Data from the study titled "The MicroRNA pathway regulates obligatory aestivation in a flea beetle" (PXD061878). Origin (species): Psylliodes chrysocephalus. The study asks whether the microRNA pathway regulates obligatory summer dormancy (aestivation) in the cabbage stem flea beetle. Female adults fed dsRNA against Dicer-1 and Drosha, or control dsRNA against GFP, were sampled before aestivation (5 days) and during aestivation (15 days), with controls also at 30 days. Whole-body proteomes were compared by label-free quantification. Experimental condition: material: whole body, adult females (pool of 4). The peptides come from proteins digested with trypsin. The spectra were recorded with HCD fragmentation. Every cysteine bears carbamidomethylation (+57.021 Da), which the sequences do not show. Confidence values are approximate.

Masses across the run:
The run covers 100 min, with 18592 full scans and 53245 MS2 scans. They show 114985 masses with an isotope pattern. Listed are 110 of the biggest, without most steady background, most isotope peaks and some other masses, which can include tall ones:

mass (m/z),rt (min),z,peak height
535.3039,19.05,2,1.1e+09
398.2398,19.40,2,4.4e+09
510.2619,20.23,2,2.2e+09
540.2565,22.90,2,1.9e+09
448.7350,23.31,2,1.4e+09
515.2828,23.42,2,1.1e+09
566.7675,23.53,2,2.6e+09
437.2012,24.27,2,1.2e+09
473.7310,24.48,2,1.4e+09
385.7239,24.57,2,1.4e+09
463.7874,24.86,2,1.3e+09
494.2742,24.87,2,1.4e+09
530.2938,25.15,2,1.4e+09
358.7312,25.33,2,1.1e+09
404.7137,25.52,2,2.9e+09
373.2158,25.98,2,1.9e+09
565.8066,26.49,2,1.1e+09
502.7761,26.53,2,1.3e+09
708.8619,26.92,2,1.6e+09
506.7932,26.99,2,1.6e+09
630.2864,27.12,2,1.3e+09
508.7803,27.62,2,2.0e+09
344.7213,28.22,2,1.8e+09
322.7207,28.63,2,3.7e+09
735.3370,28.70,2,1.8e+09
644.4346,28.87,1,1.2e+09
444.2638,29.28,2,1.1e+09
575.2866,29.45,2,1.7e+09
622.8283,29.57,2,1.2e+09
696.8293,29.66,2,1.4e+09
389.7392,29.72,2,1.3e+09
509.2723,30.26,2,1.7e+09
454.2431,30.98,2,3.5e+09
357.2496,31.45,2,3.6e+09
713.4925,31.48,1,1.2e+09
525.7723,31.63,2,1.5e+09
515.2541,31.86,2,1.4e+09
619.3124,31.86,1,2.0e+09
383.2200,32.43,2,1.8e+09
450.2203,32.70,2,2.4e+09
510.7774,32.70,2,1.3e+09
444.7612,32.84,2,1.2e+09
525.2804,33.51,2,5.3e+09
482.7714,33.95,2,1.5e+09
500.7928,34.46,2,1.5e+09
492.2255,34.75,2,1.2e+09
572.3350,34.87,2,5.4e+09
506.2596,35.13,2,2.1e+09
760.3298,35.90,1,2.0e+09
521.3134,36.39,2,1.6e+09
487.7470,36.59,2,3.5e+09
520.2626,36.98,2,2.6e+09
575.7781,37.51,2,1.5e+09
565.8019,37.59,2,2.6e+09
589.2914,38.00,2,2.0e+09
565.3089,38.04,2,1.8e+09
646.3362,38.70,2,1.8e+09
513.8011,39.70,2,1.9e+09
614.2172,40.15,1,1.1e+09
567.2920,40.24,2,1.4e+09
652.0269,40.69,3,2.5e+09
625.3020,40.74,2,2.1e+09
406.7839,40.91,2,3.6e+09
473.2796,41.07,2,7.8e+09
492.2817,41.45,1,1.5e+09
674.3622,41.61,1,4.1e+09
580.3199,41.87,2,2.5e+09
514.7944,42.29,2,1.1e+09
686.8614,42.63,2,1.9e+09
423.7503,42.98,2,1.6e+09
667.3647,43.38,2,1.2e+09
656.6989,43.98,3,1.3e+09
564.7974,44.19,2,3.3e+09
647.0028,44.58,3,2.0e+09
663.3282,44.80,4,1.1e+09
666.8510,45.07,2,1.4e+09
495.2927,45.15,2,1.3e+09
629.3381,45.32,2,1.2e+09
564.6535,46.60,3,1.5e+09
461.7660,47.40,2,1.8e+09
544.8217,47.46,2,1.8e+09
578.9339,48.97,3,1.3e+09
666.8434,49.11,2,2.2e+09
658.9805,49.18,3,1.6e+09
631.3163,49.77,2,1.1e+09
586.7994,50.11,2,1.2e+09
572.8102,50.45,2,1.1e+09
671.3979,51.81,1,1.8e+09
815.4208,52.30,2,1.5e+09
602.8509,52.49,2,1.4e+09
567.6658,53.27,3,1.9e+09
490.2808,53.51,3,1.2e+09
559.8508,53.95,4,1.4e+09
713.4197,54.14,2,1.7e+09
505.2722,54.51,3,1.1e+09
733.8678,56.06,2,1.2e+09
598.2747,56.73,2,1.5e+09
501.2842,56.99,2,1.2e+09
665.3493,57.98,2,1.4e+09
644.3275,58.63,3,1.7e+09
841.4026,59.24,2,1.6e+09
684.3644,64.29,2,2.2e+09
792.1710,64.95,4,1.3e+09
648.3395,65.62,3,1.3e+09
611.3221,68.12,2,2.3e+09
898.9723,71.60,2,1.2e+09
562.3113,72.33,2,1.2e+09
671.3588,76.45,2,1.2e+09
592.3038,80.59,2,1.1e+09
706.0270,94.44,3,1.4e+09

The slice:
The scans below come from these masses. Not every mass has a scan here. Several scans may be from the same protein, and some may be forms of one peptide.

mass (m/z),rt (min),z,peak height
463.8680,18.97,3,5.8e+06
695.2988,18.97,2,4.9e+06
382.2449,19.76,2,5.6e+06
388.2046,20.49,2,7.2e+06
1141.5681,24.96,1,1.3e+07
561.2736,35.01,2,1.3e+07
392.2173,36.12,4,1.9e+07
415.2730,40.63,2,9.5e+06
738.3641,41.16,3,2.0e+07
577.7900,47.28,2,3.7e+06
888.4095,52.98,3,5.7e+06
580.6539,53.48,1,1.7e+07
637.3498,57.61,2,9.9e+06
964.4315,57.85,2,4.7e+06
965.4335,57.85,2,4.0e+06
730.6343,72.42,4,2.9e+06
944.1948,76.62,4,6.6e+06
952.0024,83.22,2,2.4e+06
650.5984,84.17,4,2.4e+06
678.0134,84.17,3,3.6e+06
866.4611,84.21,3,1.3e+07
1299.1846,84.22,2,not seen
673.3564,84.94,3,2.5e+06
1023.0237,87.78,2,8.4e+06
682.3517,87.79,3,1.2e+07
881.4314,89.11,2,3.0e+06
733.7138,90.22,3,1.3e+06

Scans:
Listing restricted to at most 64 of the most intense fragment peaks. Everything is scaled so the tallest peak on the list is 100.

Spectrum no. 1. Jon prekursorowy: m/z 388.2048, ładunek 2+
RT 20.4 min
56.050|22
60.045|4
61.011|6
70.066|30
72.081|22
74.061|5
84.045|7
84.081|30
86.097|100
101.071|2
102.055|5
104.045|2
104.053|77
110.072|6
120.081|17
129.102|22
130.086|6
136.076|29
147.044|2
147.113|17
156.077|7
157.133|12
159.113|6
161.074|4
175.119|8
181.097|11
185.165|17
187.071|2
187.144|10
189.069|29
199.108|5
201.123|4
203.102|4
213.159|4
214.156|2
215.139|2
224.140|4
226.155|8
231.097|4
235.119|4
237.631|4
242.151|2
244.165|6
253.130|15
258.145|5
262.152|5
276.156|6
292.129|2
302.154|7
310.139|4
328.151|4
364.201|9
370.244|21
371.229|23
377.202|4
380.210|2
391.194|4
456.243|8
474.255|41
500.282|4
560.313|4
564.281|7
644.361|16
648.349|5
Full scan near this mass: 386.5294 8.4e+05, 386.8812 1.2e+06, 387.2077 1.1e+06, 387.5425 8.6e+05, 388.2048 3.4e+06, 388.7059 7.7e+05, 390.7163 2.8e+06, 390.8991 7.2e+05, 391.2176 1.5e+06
Best candidate: MGLPTEK [99%]
Matched peaks:
ion	m/z
y1	147.113
y2	276.156
y3	377.202
y4	474.255
y4^2	237.631
y6	644.361
b2	189.069
b3	302.154
y1-18	129.102
y1-17	130.086
y2-18	258.145
y4-18	456.243
a2	161.074
int. PT-18	181.097
int. PT	199.108
int. TE-28	203.102
int. TE	231.097
int. PTE-18	310.139
int. PTE	328.151
imm P	70.066
imm T	74.061
imm E-18	84.045
imm K-17	84.081
imm L/I	86.097
imm E	102.055
imm M	104.053

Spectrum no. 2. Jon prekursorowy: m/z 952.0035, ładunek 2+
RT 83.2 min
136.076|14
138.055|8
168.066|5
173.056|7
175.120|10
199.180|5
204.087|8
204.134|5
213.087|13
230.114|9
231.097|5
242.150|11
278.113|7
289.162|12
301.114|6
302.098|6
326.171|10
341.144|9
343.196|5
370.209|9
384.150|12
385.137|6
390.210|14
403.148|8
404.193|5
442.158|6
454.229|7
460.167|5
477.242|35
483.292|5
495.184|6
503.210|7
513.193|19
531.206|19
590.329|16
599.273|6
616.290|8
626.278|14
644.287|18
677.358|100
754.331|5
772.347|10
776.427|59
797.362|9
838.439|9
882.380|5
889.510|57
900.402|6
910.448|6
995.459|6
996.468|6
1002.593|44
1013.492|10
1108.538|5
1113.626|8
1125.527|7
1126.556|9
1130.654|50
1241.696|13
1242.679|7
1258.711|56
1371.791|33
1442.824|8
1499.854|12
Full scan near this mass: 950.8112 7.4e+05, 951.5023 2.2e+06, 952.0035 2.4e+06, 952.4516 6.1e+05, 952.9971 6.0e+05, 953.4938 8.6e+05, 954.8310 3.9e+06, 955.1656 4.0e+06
Best candidate: GDETGALQQLLVSLSTGGR via the M+1 peak [99%]
Matched peaks:
ion	m/z
y1	175.120
y3	289.162
y4	390.210
y5	477.242
y6	590.329
y7	677.358
y8	776.427
y9	889.510
y10	1002.593
y11	1130.654
y12	1258.711
y13	1371.791
y14	1442.824
y15	1499.854
b2	173.056
b3	302.098
b4	403.148
b5	460.167
b6	531.206
b7	644.287
b8	772.347
b9	900.402
b10	1013.492
y11-17	1113.626
y12-17	1241.696
b4-18	385.137
b5-18	442.158
b6-18	513.193
b7-18	626.278
b8-18	754.331
b10-17	996.468
a6	503.210
a7	616.290
int. ET-18	213.087
int. TGA	230.114
int. ET	231.097
int. LQ	242.150
int. TGAL	343.196
int. LQQ	370.209
int. LQQL	483.292

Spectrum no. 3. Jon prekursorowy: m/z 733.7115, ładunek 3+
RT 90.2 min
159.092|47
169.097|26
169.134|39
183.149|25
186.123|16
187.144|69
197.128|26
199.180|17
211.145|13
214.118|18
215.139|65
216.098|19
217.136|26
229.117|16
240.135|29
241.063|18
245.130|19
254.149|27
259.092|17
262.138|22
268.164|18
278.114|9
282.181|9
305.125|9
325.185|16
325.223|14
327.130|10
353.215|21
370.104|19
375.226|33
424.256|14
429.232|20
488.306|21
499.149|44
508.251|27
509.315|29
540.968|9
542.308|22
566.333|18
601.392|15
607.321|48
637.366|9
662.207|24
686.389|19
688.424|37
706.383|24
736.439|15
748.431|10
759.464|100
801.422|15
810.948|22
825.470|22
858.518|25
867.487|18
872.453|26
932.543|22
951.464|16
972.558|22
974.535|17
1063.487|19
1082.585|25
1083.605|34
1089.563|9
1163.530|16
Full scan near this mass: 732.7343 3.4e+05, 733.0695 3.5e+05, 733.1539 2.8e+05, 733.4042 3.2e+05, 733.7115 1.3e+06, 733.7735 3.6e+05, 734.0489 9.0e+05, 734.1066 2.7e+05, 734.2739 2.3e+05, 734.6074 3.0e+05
Best candidate: TLVDLFDGSDYNVASLLLDK via the M+1 peak [98%]
Matched peaks:
ion	m/z
y2	262.138
y3	375.226
y4	488.306
y5	601.392
y6	688.424
y7	759.464
y8	858.518
y9	972.558
b2	215.139
b4	429.232
b5	542.308
b10	1063.487
b2-18	197.128
a2	187.144

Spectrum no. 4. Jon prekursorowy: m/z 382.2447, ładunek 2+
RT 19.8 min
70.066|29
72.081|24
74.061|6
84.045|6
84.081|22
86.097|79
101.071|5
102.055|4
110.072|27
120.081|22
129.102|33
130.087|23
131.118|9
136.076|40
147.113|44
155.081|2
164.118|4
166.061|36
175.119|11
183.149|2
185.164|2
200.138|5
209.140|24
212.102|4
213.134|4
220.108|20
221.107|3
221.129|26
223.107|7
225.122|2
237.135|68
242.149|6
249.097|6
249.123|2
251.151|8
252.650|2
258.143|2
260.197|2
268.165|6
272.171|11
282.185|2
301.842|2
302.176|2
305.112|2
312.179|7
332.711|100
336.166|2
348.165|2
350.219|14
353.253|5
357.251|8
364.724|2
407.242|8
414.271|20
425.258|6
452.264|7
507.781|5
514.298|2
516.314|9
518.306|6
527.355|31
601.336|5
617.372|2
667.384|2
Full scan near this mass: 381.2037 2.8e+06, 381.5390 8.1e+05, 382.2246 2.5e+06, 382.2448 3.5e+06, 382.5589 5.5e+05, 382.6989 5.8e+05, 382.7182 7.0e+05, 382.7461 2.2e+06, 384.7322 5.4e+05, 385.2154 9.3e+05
Best candidate: VHLGPLK [99%]
Matched peaks:
ion	m/z
y1	147.113
y2	260.197
y3	357.251
y4	414.271
y5	527.355
y6^2	332.711
b2	237.135
b3	350.219
b4	407.242
b5^2	252.650
b6	617.372
y1-18	129.102
y1-17	130.087
a2	209.140
int. GP	155.081
int. HL	251.151
int. LGP	268.165
imm P	70.066
imm V	72.081
imm K-17	84.081
imm L/I	86.097
imm H	110.072

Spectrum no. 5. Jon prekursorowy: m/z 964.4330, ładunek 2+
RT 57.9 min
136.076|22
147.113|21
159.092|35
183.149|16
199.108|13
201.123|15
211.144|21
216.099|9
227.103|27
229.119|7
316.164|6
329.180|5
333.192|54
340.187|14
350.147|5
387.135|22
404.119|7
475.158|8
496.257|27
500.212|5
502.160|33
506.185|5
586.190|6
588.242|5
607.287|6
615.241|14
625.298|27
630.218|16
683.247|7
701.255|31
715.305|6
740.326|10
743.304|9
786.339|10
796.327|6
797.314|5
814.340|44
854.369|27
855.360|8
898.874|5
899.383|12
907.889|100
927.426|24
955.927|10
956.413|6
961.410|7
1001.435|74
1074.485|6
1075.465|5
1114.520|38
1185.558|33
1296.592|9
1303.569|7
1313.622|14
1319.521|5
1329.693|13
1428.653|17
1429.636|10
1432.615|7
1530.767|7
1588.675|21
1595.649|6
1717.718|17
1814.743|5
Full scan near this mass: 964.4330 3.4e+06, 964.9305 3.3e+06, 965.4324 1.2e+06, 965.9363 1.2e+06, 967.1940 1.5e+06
Best candidate: IPECDQAIFNDEYWK [99%]
Matched peaks:
ion	m/z
y1	147.113
y2	333.192
y3	496.257
y4	625.298
y5	740.326
y6	854.369
y7	1001.435
y8	1114.520
y9	1185.558
y10	1313.622
y11	1428.653
y12	1588.675
y13	1717.718
y14^2	907.889
b2	211.144
b3	340.187
b5	615.241
b6	743.304
b7	814.340
b8	927.426
b9	1074.485
b11	1303.569
b12	1432.615
y2-17	316.164
y4-18	607.287
y10-17	1296.592
y14-17^2	899.383
b7-18	796.327
b7-17	797.314
a2	183.149
a6	715.305
int. PE-28	199.108
int. PE	227.103
int. PEC	387.135
int. CDQA	475.158
int. PECD	502.160
int. FNDE	506.185
int. PECDQ	630.218
int. PECDQA	701.255
imm Y	136.076
imm W	159.092

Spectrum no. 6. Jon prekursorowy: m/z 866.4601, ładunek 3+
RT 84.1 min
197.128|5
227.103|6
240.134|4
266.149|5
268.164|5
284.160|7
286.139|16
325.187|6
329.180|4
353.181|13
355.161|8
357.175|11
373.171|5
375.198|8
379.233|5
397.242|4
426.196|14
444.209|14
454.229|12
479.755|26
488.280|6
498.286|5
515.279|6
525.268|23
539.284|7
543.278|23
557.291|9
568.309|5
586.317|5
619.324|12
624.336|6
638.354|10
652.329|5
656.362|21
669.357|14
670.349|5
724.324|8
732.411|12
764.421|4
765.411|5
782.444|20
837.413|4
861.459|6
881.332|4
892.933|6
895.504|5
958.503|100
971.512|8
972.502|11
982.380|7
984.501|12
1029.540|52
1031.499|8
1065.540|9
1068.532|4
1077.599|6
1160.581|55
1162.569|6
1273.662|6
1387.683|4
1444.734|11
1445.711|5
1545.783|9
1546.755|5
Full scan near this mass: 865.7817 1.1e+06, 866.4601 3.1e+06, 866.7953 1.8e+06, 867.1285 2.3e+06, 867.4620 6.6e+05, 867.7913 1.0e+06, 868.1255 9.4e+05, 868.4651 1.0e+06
Best candidate: VADASVIPVSITGNLMAPEIMIAER [99%]
Matched peaks:
ion	m/z
y3	375.198
y4	488.280
y5	619.324
y6	732.411
y7	861.459
y8	958.503
y8^2	479.755
y9	1029.540
y9^2	515.279
y10	1160.581
y11	1273.662
y13	1444.734
y14	1545.783
y18^2	971.512
y20^2	1077.599
b3	286.139
b4	357.175
b5	444.209
b6	543.278
b7	656.362
b5-18	426.196
b6-18	525.268
b7-18	638.354
a4	329.180
int. PV	197.128
int. PE	227.103
int. PVS-18	266.149
int. PVS	284.160
int. DASV	373.171
int. SVIP	397.242

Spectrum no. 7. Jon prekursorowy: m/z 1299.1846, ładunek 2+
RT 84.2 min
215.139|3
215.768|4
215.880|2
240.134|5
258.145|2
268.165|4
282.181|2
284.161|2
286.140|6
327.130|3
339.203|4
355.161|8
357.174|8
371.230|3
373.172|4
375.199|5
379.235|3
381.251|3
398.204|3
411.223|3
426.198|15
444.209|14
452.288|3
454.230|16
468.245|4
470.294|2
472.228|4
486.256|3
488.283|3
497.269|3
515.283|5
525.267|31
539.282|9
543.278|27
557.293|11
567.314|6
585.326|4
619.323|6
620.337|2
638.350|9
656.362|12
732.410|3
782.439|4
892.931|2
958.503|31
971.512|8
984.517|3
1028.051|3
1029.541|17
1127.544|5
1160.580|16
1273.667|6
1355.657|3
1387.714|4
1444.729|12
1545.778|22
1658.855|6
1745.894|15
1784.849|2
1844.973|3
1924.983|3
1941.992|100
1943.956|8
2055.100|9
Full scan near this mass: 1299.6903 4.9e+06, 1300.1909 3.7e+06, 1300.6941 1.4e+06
The same neutral mass as scan 6, at another charge and at about the same time. Shared peaks include scan 6's y6, y8, y9, y10, y11, y13, y14 and y18^2.
Best candidate: VADASVIPVSITGNLMAPEIMIAER [99%]
Matched peaks:
ion	m/z
y3	375.199
y4	488.283
y5	619.323
y6	732.410
y8	958.503
y9	1029.541
y10	1160.580
y11	1273.667
y12	1387.714
y13	1444.729
y14	1545.778
y15	1658.855
y16	1745.894
y17	1844.973
y18^2	971.512
y19	2055.100
y19^2	1028.051
b3	286.140
b4	357.174
b5	444.209
b6	543.278
b7	656.362
y18-17	1924.983
b5-18	426.198
b6-18	525.267
b7-18	638.350
a3	258.145
a6	515.283
int. IT	215.139
int. PVS	284.161
int. ASVI	371.230
int. DASV	373.172
int. APEI	411.223

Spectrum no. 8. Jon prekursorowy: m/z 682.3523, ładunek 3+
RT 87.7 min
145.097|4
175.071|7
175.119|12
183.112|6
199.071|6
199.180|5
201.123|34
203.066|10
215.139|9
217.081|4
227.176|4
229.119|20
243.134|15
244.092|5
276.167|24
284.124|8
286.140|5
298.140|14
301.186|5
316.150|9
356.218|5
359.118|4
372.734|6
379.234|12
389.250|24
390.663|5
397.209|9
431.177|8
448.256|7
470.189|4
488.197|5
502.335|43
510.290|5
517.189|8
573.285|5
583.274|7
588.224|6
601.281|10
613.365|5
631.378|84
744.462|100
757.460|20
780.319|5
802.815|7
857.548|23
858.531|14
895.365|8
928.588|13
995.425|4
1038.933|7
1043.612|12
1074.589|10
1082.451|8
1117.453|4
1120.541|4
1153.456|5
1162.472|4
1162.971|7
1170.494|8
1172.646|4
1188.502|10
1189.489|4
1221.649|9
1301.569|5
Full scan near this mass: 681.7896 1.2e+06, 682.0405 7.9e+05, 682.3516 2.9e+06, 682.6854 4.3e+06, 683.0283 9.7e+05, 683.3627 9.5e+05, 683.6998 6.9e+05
Best candidate: unassigned

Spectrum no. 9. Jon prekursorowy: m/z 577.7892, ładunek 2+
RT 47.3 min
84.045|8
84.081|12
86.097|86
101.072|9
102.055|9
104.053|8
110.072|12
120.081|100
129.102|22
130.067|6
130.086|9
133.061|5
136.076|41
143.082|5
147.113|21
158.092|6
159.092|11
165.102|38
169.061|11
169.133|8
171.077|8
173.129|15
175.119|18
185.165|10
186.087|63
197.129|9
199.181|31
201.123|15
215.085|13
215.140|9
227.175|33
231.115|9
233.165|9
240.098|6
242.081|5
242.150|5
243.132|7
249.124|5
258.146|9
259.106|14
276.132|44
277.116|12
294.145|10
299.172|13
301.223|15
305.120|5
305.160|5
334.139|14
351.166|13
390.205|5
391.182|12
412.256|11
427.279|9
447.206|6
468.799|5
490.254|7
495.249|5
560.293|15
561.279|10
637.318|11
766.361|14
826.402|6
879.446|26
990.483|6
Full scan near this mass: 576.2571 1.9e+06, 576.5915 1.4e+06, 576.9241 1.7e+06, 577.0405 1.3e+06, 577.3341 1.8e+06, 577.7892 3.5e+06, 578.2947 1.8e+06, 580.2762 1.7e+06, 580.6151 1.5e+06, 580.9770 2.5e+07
Best candidate: FQIEFVDEK [99%]
Matched peaks:
ion	m/z
y1	147.113
y3	391.182
y4	490.254
y5	637.318
y6	766.361
y7	879.446
b2	276.132
y1-18	129.102
y1-17	130.086
y2-18	258.146
y8-17	990.483
y8-18^2	495.249
b2-17	259.106
imm E-18	84.045
imm K-17	84.081
imm L/I	86.097
imm Q	101.072
imm E	102.055
imm F	120.081

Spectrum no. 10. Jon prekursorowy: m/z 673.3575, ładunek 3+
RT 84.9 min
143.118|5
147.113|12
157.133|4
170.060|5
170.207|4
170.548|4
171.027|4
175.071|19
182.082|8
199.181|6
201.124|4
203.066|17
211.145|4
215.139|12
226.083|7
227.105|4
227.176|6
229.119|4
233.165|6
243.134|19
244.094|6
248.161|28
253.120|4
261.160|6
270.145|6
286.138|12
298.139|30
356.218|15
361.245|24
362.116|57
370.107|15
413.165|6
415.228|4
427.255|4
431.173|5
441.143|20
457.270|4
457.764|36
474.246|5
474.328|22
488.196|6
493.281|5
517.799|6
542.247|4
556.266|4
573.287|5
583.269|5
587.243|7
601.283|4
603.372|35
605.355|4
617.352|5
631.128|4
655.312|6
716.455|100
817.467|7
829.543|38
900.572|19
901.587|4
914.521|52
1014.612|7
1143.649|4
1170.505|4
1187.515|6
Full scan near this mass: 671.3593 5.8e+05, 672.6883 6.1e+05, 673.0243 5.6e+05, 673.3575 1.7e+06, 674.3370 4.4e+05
Best candidate: DSLDGLGTNENAIIEILTK via the M+2 peak [99%]
Matched peaks:
ion	m/z
y1	147.113
y2	248.161
y3	361.245
y4	474.328
y5	603.372
y6	716.455
y7	829.543
y8	900.572
y9	1014.612
y10	1143.649
b2	203.066
b4	431.173
b5	488.196
b6	601.283
b12	1187.515
b3-18	298.139
b4-18	413.165
b6-18	583.269
b12-17	1170.505
a2	175.071
a6	573.287
int. II-28	199.181
int. SL	201.124
int. LT	215.139
int. NE-18	226.083
int. II	227.176
int. LD	229.119
int. IE	243.134
int. NE	244.094
int. LDG	286.138
int. IIE	356.218
int. AIIE	427.255

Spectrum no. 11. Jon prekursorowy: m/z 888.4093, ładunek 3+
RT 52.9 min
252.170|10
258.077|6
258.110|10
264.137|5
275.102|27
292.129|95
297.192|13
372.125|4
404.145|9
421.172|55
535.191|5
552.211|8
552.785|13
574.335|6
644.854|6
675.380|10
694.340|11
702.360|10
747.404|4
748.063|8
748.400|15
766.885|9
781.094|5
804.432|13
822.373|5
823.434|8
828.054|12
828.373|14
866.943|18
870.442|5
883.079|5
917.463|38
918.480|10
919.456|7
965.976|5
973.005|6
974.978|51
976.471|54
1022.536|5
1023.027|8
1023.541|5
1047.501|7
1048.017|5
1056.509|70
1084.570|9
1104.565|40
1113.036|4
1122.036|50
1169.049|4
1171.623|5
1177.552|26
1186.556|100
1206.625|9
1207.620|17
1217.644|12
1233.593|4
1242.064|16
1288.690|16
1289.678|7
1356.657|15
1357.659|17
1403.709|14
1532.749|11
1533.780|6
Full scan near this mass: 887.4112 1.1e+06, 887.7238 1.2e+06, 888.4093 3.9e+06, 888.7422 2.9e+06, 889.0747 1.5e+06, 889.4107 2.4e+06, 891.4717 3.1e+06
Best candidate: YQEMYDTSLEDAIKGDETGTLQR [99%]
Matched peaks:
ion	m/z
y5	574.335
y6	675.380
y7	804.432
y8	919.456
y9	976.471
y10	1104.565
y10^2	552.785
y11	1217.644
y12	1288.690
y12^2	644.854
y13	1403.709
y13^2	702.360
y14	1532.749
y14^2	766.885
y15^2	823.434
y16^2	866.943
y17^2	917.463
y18^2	974.978
y19^2	1056.509
y20^2	1122.036
y21^2	1186.556
b2	292.129
b3	421.172
b4	552.211
y18-18^2	965.976
y19-18^2	1047.501
y20-18^2	1113.036
y21-18^2	1177.552
y22-17^2	1242.064
b2-17	275.102
b3-17	404.145
b4-17	535.191
a2	264.137
int. QE	258.110

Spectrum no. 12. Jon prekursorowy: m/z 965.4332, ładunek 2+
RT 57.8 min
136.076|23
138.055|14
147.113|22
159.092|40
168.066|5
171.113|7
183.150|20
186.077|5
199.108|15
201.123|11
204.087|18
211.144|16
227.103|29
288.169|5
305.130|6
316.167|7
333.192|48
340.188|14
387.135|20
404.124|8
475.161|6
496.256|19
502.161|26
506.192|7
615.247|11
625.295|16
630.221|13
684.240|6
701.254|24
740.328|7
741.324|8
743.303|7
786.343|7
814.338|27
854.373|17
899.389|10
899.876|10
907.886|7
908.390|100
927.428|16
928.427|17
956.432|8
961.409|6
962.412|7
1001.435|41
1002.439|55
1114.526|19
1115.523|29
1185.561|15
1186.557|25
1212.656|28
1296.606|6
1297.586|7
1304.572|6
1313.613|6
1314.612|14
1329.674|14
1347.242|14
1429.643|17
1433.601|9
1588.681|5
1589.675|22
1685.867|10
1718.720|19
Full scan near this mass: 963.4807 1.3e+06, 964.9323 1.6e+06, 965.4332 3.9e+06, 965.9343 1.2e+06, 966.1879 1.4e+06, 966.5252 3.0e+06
Best candidate: IPECDQAIFNDEYWK via the M+2 peak [99%]
Matched peaks:
ion	m/z
y1	147.113
y2	333.192
y3	496.256
y4	625.295
y5	740.328
y6	854.373
y7	1001.435
y8	1114.526
y9	1185.561
y10	1313.613
y12	1588.681
y14^2	907.886
b2	211.144
b3	340.188
b5	615.247
b6	743.303
b7	814.338
b8	927.428
y2-17	316.167
y10-17	1296.606
y14-17^2	899.389
a2	183.150
a7	786.343
int. PEC	387.135
int. CDQ	404.124
int. CDQA	475.161
int. PECD	502.161
int. FNDE	506.192
int. PECDQ	630.221
int. PECDQA	701.254
imm Y	136.076
imm W	159.092
y14^2+i	908.390
b8+i	928.427
y7+i	1002.439
y8+i	1115.523
y9+i	1186.557
y10+i	1314.612
y12+i	1589.675

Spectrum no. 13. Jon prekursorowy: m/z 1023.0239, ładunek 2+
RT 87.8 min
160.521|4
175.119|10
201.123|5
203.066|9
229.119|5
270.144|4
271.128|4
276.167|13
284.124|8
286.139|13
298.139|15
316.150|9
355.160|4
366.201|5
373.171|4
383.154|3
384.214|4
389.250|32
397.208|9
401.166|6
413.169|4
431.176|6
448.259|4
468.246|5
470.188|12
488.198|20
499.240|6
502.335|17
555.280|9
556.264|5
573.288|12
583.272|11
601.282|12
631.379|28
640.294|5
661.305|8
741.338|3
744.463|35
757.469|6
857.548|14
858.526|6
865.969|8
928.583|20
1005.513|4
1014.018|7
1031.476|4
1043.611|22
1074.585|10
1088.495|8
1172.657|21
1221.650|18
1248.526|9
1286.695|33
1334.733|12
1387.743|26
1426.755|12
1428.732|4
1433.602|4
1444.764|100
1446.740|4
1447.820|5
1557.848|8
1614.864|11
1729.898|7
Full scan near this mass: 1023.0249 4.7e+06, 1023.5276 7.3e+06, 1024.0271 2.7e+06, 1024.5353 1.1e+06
Best candidate: unassigned

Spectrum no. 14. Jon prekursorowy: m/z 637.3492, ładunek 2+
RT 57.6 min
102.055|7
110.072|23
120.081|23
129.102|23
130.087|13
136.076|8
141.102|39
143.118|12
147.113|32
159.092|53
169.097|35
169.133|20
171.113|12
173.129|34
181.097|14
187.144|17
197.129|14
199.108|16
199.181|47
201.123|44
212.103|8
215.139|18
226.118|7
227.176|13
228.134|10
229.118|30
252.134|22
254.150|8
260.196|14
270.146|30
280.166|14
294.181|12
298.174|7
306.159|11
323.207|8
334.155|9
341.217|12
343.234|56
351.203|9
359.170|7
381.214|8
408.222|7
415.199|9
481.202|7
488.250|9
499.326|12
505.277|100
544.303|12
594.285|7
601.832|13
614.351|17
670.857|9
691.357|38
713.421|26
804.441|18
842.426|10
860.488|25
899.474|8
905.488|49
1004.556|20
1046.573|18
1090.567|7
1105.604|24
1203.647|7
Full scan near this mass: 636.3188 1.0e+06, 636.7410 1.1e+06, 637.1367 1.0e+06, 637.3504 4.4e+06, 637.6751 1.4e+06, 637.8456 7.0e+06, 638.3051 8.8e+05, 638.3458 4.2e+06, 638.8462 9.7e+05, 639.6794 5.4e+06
Best candidate: APTVTLWPNFK [99%]
Matched peaks:
ion	m/z
y1	147.113
y2	294.181
y3	408.222
y4	505.277
y5	691.357
y6	804.441
y7	905.488
y8	1004.556
y9	1105.604
y10^2	601.832
b2	169.097
b3	270.146
y1-18	129.102
y1-17	130.087
y4-17	488.250
y9-18^2	544.303
b3-18	252.134
b4-18	351.203
a2	141.102
int. PT-28	171.113
int. TV-28	173.129
int. PT-18	181.097
int. TL-28	187.144
int. TL-18	197.129
int. PT	199.108
int. TV	201.123
int. PN	212.103
int. TL	215.139
int. PTV-18	280.166
int. PTV	298.174
int. PNF	359.170
imm F	120.081
imm W	159.092

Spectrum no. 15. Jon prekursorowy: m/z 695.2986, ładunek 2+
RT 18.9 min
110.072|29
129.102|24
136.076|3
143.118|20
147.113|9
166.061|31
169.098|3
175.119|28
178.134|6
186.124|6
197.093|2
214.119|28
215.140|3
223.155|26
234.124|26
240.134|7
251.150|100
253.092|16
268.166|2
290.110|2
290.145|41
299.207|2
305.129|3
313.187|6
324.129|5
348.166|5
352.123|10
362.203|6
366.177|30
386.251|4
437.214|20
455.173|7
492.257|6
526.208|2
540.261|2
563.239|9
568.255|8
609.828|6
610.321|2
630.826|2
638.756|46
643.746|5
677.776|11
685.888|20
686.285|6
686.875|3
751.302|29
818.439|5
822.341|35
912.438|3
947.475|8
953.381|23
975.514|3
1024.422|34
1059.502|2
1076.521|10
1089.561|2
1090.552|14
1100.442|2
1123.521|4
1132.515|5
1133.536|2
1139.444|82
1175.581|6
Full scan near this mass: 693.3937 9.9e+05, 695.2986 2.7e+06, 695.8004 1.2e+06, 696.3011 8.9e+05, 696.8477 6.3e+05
Best candidate: LHDAMAGMGTDDR [99%]
Matched peaks:
ion	m/z
y1	175.119
y2	290.145
y5	563.239
y7	751.302
y8	822.341
y9	953.381
y10	1024.422
y11	1139.444
y12^2	638.756
b2	251.150
b3	366.177
b4	437.214
b5	568.255
b11	1100.442
b3-18	348.166
a2	223.155
a5	540.261
parent-18^2	686.285
int. HD	253.092
int. HDA	324.129
int. HDAM	455.173
imm H	110.072

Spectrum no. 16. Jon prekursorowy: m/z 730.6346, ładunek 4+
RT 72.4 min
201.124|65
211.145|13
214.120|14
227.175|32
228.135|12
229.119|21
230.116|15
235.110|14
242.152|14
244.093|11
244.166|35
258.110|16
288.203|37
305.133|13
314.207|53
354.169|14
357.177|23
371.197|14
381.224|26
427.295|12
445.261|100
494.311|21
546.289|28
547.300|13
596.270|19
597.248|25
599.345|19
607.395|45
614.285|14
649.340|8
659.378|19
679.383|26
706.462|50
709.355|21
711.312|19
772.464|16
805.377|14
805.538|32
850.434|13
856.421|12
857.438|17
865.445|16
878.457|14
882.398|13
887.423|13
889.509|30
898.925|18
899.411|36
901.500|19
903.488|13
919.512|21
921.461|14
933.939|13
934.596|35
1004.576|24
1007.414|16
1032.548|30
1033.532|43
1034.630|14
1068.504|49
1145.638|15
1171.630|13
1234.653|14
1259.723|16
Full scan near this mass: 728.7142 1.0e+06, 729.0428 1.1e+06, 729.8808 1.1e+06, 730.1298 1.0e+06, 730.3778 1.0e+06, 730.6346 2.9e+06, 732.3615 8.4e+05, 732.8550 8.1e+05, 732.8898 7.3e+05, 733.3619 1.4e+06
Best candidate: QELQDIFCKPYEGFQVEVVLLHPK via the M+3 peak [90%]
Matched peaks:
ion	m/z
y2	244.166
y3	381.224
y4	494.311
y5	607.395
y6	706.462
y7	805.538
b2	258.110
b3	371.197
b5	614.285
b3-17	354.169
b5-18	596.270
b5-17	597.248
b6-18	709.355
b7-18	856.421
b15-17^2	933.939
a2	230.116
int. LQD	357.177

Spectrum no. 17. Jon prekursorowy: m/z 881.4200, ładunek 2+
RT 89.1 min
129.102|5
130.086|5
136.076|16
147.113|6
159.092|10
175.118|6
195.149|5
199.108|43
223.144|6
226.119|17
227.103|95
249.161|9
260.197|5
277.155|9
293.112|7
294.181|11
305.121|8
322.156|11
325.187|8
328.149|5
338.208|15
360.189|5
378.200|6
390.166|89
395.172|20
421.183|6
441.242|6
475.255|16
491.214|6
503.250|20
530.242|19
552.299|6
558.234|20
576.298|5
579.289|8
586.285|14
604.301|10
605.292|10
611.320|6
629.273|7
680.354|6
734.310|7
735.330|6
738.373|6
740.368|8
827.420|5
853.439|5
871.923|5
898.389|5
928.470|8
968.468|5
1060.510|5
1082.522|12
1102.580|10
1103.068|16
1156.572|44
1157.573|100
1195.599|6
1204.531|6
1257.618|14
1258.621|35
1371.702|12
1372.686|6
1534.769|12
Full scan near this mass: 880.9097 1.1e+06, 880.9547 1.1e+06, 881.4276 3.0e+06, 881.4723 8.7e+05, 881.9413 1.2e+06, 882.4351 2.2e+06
Best candidate: no reliable match

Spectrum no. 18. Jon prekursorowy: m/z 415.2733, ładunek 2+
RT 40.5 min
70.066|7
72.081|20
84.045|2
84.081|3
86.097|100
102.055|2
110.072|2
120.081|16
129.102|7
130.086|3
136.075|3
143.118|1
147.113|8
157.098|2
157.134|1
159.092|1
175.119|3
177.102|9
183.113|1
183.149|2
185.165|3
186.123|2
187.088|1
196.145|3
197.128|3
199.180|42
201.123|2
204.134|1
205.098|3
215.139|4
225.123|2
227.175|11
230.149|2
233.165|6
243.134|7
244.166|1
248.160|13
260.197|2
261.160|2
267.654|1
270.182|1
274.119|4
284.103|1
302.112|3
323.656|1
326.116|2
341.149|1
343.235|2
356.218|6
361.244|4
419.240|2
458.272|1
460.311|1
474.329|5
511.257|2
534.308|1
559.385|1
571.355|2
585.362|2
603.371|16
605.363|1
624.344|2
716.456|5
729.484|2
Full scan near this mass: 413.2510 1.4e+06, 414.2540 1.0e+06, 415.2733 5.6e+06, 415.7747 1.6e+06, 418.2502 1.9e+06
Best candidate: LLELITK [45%] / IIEILTK [45%]
Matched peaks under the best match:
ion	m/z
y1	147.113
y2	248.160
y3	361.244
y4	474.329
y5	603.371
y6	716.456
b2	227.175
b3	356.218
y1-18	129.102
y1-17	130.086
y2-18	230.149
y3-18	343.235
y5-18	585.362
a2	199.180
int. IT-18	197.128
int. IT	215.139
int. LE-18	225.123
int. LE	243.134
imm E-18	84.045
imm K-17	84.081
imm L/I	86.097
imm E	102.055
Looks chimeric with: VGLVSILK, charge 2, m/z 414.78; its peaks: b2 157.098, y2 260.197, b3 270.182, y4 460.311, y5 559.385, y7 729.484

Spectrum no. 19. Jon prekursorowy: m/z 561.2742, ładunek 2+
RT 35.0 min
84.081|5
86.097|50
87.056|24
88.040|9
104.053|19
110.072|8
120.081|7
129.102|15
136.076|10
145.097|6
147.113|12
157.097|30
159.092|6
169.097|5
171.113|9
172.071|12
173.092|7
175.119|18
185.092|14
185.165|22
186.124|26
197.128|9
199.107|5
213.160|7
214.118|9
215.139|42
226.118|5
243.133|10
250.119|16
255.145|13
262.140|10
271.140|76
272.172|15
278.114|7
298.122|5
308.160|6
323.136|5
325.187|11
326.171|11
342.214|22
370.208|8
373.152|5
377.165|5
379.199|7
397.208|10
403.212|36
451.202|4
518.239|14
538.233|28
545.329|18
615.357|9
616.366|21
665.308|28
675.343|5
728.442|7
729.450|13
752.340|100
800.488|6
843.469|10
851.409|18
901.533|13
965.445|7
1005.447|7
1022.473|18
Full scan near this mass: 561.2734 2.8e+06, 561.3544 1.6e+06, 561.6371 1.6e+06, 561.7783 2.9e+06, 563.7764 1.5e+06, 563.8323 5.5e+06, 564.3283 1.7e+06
Best candidate: VGNVSFDMPR [99%]
Matched peaks:
ion	m/z
y1	175.119
y2	272.172
y3	403.212
y4	518.239
y5	665.308
y6	752.340
y7	851.409
y8	965.445
y9	1022.473
b2	157.097
b3	271.140
b4	370.208
y2-17	255.145
y9-17	1005.447
a2	129.102
a4	342.214
int. GN	172.071
int. NV-28	186.124
int. NV	214.118
imm N	87.056
imm D	88.040
imm M	104.053
imm F	120.081

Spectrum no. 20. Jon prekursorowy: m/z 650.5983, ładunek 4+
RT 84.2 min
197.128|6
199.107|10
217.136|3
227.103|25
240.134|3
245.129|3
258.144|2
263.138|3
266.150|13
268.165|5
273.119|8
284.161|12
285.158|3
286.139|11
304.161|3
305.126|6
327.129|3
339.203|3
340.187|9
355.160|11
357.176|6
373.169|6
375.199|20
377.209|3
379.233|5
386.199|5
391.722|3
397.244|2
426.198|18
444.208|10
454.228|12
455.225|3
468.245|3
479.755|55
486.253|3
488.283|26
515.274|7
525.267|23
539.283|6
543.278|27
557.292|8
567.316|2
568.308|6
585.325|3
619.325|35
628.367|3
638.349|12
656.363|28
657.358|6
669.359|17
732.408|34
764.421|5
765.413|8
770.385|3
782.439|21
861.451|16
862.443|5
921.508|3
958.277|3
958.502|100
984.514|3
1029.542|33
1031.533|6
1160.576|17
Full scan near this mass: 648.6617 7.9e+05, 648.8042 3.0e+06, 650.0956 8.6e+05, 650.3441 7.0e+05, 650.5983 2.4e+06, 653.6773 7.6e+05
Best candidate: VADASVIPVSITGNLMAPEIMIAER via the M+2 peak [95%]
Matched peaks:
ion	m/z
y2	304.161
y3	375.199
y4	488.283
y5	619.325
y6	732.408
y7	861.451
y8	958.502
y8^2	479.755
y9	1029.542
y9^2	515.274
y10	1160.576
b3	286.139
b4	357.176
b5	444.208
b6	543.278
b7	656.363
b5-18	426.198
b6-18	525.267
b7-18	638.349
b10-18	921.508
a3	258.144
a7	628.367
int. PV	197.128
int. PE-28	199.107
int. PE	227.103
int. PVS-18	266.150
int. TGN	273.119
int. PVS	284.161
int. GNL	285.158
int. PEI	340.187
int. DASV	373.169
int. SVIP	397.244

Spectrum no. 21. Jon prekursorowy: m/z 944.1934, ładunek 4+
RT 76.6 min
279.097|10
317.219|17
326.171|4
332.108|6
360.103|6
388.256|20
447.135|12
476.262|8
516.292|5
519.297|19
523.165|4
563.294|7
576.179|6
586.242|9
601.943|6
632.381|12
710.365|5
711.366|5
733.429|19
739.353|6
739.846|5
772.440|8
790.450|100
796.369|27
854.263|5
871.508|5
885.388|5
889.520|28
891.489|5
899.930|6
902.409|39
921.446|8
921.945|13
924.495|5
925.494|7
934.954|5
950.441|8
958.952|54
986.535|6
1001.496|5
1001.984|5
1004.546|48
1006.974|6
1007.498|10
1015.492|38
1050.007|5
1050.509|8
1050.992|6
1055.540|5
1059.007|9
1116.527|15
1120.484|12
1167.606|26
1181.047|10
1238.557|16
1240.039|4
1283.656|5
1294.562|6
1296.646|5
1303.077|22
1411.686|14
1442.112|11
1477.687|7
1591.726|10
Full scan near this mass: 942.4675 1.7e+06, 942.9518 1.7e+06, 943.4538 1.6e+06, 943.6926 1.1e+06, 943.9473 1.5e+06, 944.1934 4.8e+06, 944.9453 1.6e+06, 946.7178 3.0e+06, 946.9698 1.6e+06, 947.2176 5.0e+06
Best candidate: LNDQDPYHHPFINPDLLSDEDEYDVGTLMAGIK via the M+2 peak [99%]
Matched peaks:
ion	m/z
y3	317.219
y4	388.256
y5	519.297
y6	632.381
y7	733.429
y8	790.450
y9	889.520
y10	1004.546
y11	1167.606
y12	1296.646
y13	1411.686
b5	586.242
b9	1120.484
b12	1477.687
b12^2	739.353
b13	1591.726
b13^2	796.369
b15^2	902.409
b15^3	601.943
b16^2	958.952
b17^2	1015.492
b18^2	1059.007
b19^2	1116.527
b20^2	1181.047
b21^2	1238.557
b22^2	1303.077
b24^2	1442.112
y8-18	772.440
y9-18	871.508
y10-18	986.535
b16-17^2	950.441
b17-17^2	1006.974
b18-18^2	1050.007
b22-17^2	1294.562
int. YD	279.097
int. PDL	326.171
int. SDE	332.108
int. DED	360.103
int. SDED	447.135
int. DEYD	523.165
b18-18^2+i	1050.509

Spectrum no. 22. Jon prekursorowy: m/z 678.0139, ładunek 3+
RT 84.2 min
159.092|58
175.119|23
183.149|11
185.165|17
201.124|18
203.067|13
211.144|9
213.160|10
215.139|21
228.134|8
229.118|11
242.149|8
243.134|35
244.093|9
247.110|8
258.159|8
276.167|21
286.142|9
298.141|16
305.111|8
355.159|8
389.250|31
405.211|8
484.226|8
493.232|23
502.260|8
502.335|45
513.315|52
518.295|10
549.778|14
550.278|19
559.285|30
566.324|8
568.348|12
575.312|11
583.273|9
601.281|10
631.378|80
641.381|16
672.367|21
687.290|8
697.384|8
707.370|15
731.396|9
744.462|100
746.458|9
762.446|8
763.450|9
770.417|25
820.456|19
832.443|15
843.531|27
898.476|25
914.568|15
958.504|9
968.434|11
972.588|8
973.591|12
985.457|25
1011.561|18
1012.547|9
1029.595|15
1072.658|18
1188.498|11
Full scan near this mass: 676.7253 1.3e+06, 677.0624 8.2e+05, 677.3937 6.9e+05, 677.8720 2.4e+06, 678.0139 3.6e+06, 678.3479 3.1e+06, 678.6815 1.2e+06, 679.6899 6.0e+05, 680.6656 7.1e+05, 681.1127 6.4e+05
Best candidate: DSLDGLGTNEDAVIEILTR via the M+1 peak [99%]
Matched peaks:
ion	m/z
y1	175.119
y2	276.167
y3	389.250
y4	502.335
y5	631.378
y6	744.462
y7	843.531
y8	914.568
y9	1029.595
y18^2	958.504
b2	203.067
b6	601.281
b12	1188.498
y2-18	258.159
y13-17^2	707.370
b3-18	298.141
b6-18	583.273
int. GLG	228.134
int. LDG	286.142

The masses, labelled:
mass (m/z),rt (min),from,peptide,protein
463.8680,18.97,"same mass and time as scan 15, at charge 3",LHDAMAGMGTDDR,Annexin (A0A9P0CGE6)
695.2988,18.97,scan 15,LHDAMAGMGTDDR,Annexin (A0A9P0CGE6)
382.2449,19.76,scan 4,VHLGPLK,AAA+ ATPase domain-containing protein (A0A9P0CQK3)
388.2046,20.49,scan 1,MGLPTEK,Glucose-methanol-choline oxidoreductase N-terminal domain-containing protein (A0A9P0CWK8)
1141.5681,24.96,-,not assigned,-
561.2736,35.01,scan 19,VGNVSFDMPR,AAA+ ATPase domain-containing protein (A0A9P0CQK3)
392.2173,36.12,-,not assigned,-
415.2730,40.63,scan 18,LLELITK (I or L uncertain),Annexin (A0A9P0CGE6)
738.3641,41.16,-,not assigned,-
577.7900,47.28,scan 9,FQIEFVDEK,Tudor domain-containing protein (A0A9P0CR83)
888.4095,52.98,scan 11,YQEMYDTSLEDAIKGDETGTLQR,Annexin (A0A9P0CGE6)
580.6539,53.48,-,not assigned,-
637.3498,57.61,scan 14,APTVTLWPNFK,Annexin (A0A9P0CGE6)
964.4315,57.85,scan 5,IPECDQAIFNDEYWK,Glucose-methanol-choline oxidoreductase N-terminal domain-containing protein (A0A9P0CWK8)
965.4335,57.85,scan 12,IPECDQAIFNDEYWK via the M+2 peak,Glucose-methanol-choline oxidoreductase N-terminal domain-containing protein (A0A9P0CWK8)
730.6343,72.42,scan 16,QELQDIFCKPYEGFQVEVVLLHPK via the M+3 peak,Glucose-methanol-choline oxidoreductase N-terminal domain-containing protein (A0A9P0CWK8)
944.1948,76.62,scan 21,LNDQDPYHHPFINPDLLSDEDEYDVGTLMAGIK via the M+2 peak,Glucose-methanol-choline oxidoreductase N-terminal domain-containing protein (A0A9P0CWK8)
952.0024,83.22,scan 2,GDETGALQQLLVSLSTGGR via the M+1 peak,Annexin (A0A9P0CGE6)
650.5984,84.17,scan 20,VADASVIPVSITGNLMAPEIMIAER via the M+2 peak,Glucose-methanol-choline oxidoreductase N-terminal domain-containing protein (A0A9P0CWK8)
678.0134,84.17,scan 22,DSLDGLGTNEDAVIEILTR via the M+1 peak,Annexin (A0A9P0CGE6)
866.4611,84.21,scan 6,VADASVIPVSITGNLMAPEIMIAER,Glucose-methanol-choline oxidoreductase N-terminal domain-containing protein (A0A9P0CWK8)
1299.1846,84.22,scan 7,VADASVIPVSITGNLMAPEIMIAER,Glucose-methanol-choline oxidoreductase N-terminal domain-containing protein (A0A9P0CWK8)
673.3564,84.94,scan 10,DSLDGLGTNENAIIEILTK via the M+2 peak,Annexin (A0A9P0CGE6)
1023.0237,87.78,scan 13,not assigned,-
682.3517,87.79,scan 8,not assigned,-
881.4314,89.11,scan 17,not assigned,-
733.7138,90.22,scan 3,TLVDLFDGSDYNVASLLLDK via the M+1 peak,Tudor domain-containing protein (A0A9P0CR83)

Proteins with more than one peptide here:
- Scans 1, 5, 6, 7, 12, 16, 20 and 21: 5 peptides of Glucose-methanol-choline oxidoreductase N-terminal domain-containing protein (PSYICH_LOCUS8376, A0A9P0CWK8). These scans cover residues 539-562, 569-601, 624-638, 657-663 and 681-705 of its 718 residues.
- Scans 2, 10, 11, 14, 15, 18 and 22: 7 peptides of Annexin (PSYICH_LOCUS1596, A0A9P0CGE6). These scans cover residues 2-12, 22-40, 139-157, 317-335, 420-442 and 546-558 of its 608 residues.
- Scans 3 and 9: 2 peptides of Tudor domain-containing protein (PSYICH_LOCUS5422, A0A9P0CR83). These scans cover residues 576-595 and 1791-1799 of its 3040 residues.
- Scans 4 and 19: 2 peptides of AAA+ ATPase domain-containing protein (PSYICH_LOCUS7359, A0A9P0CQK3). These scans cover residues 490-496 and 669-678 of its 796 residues.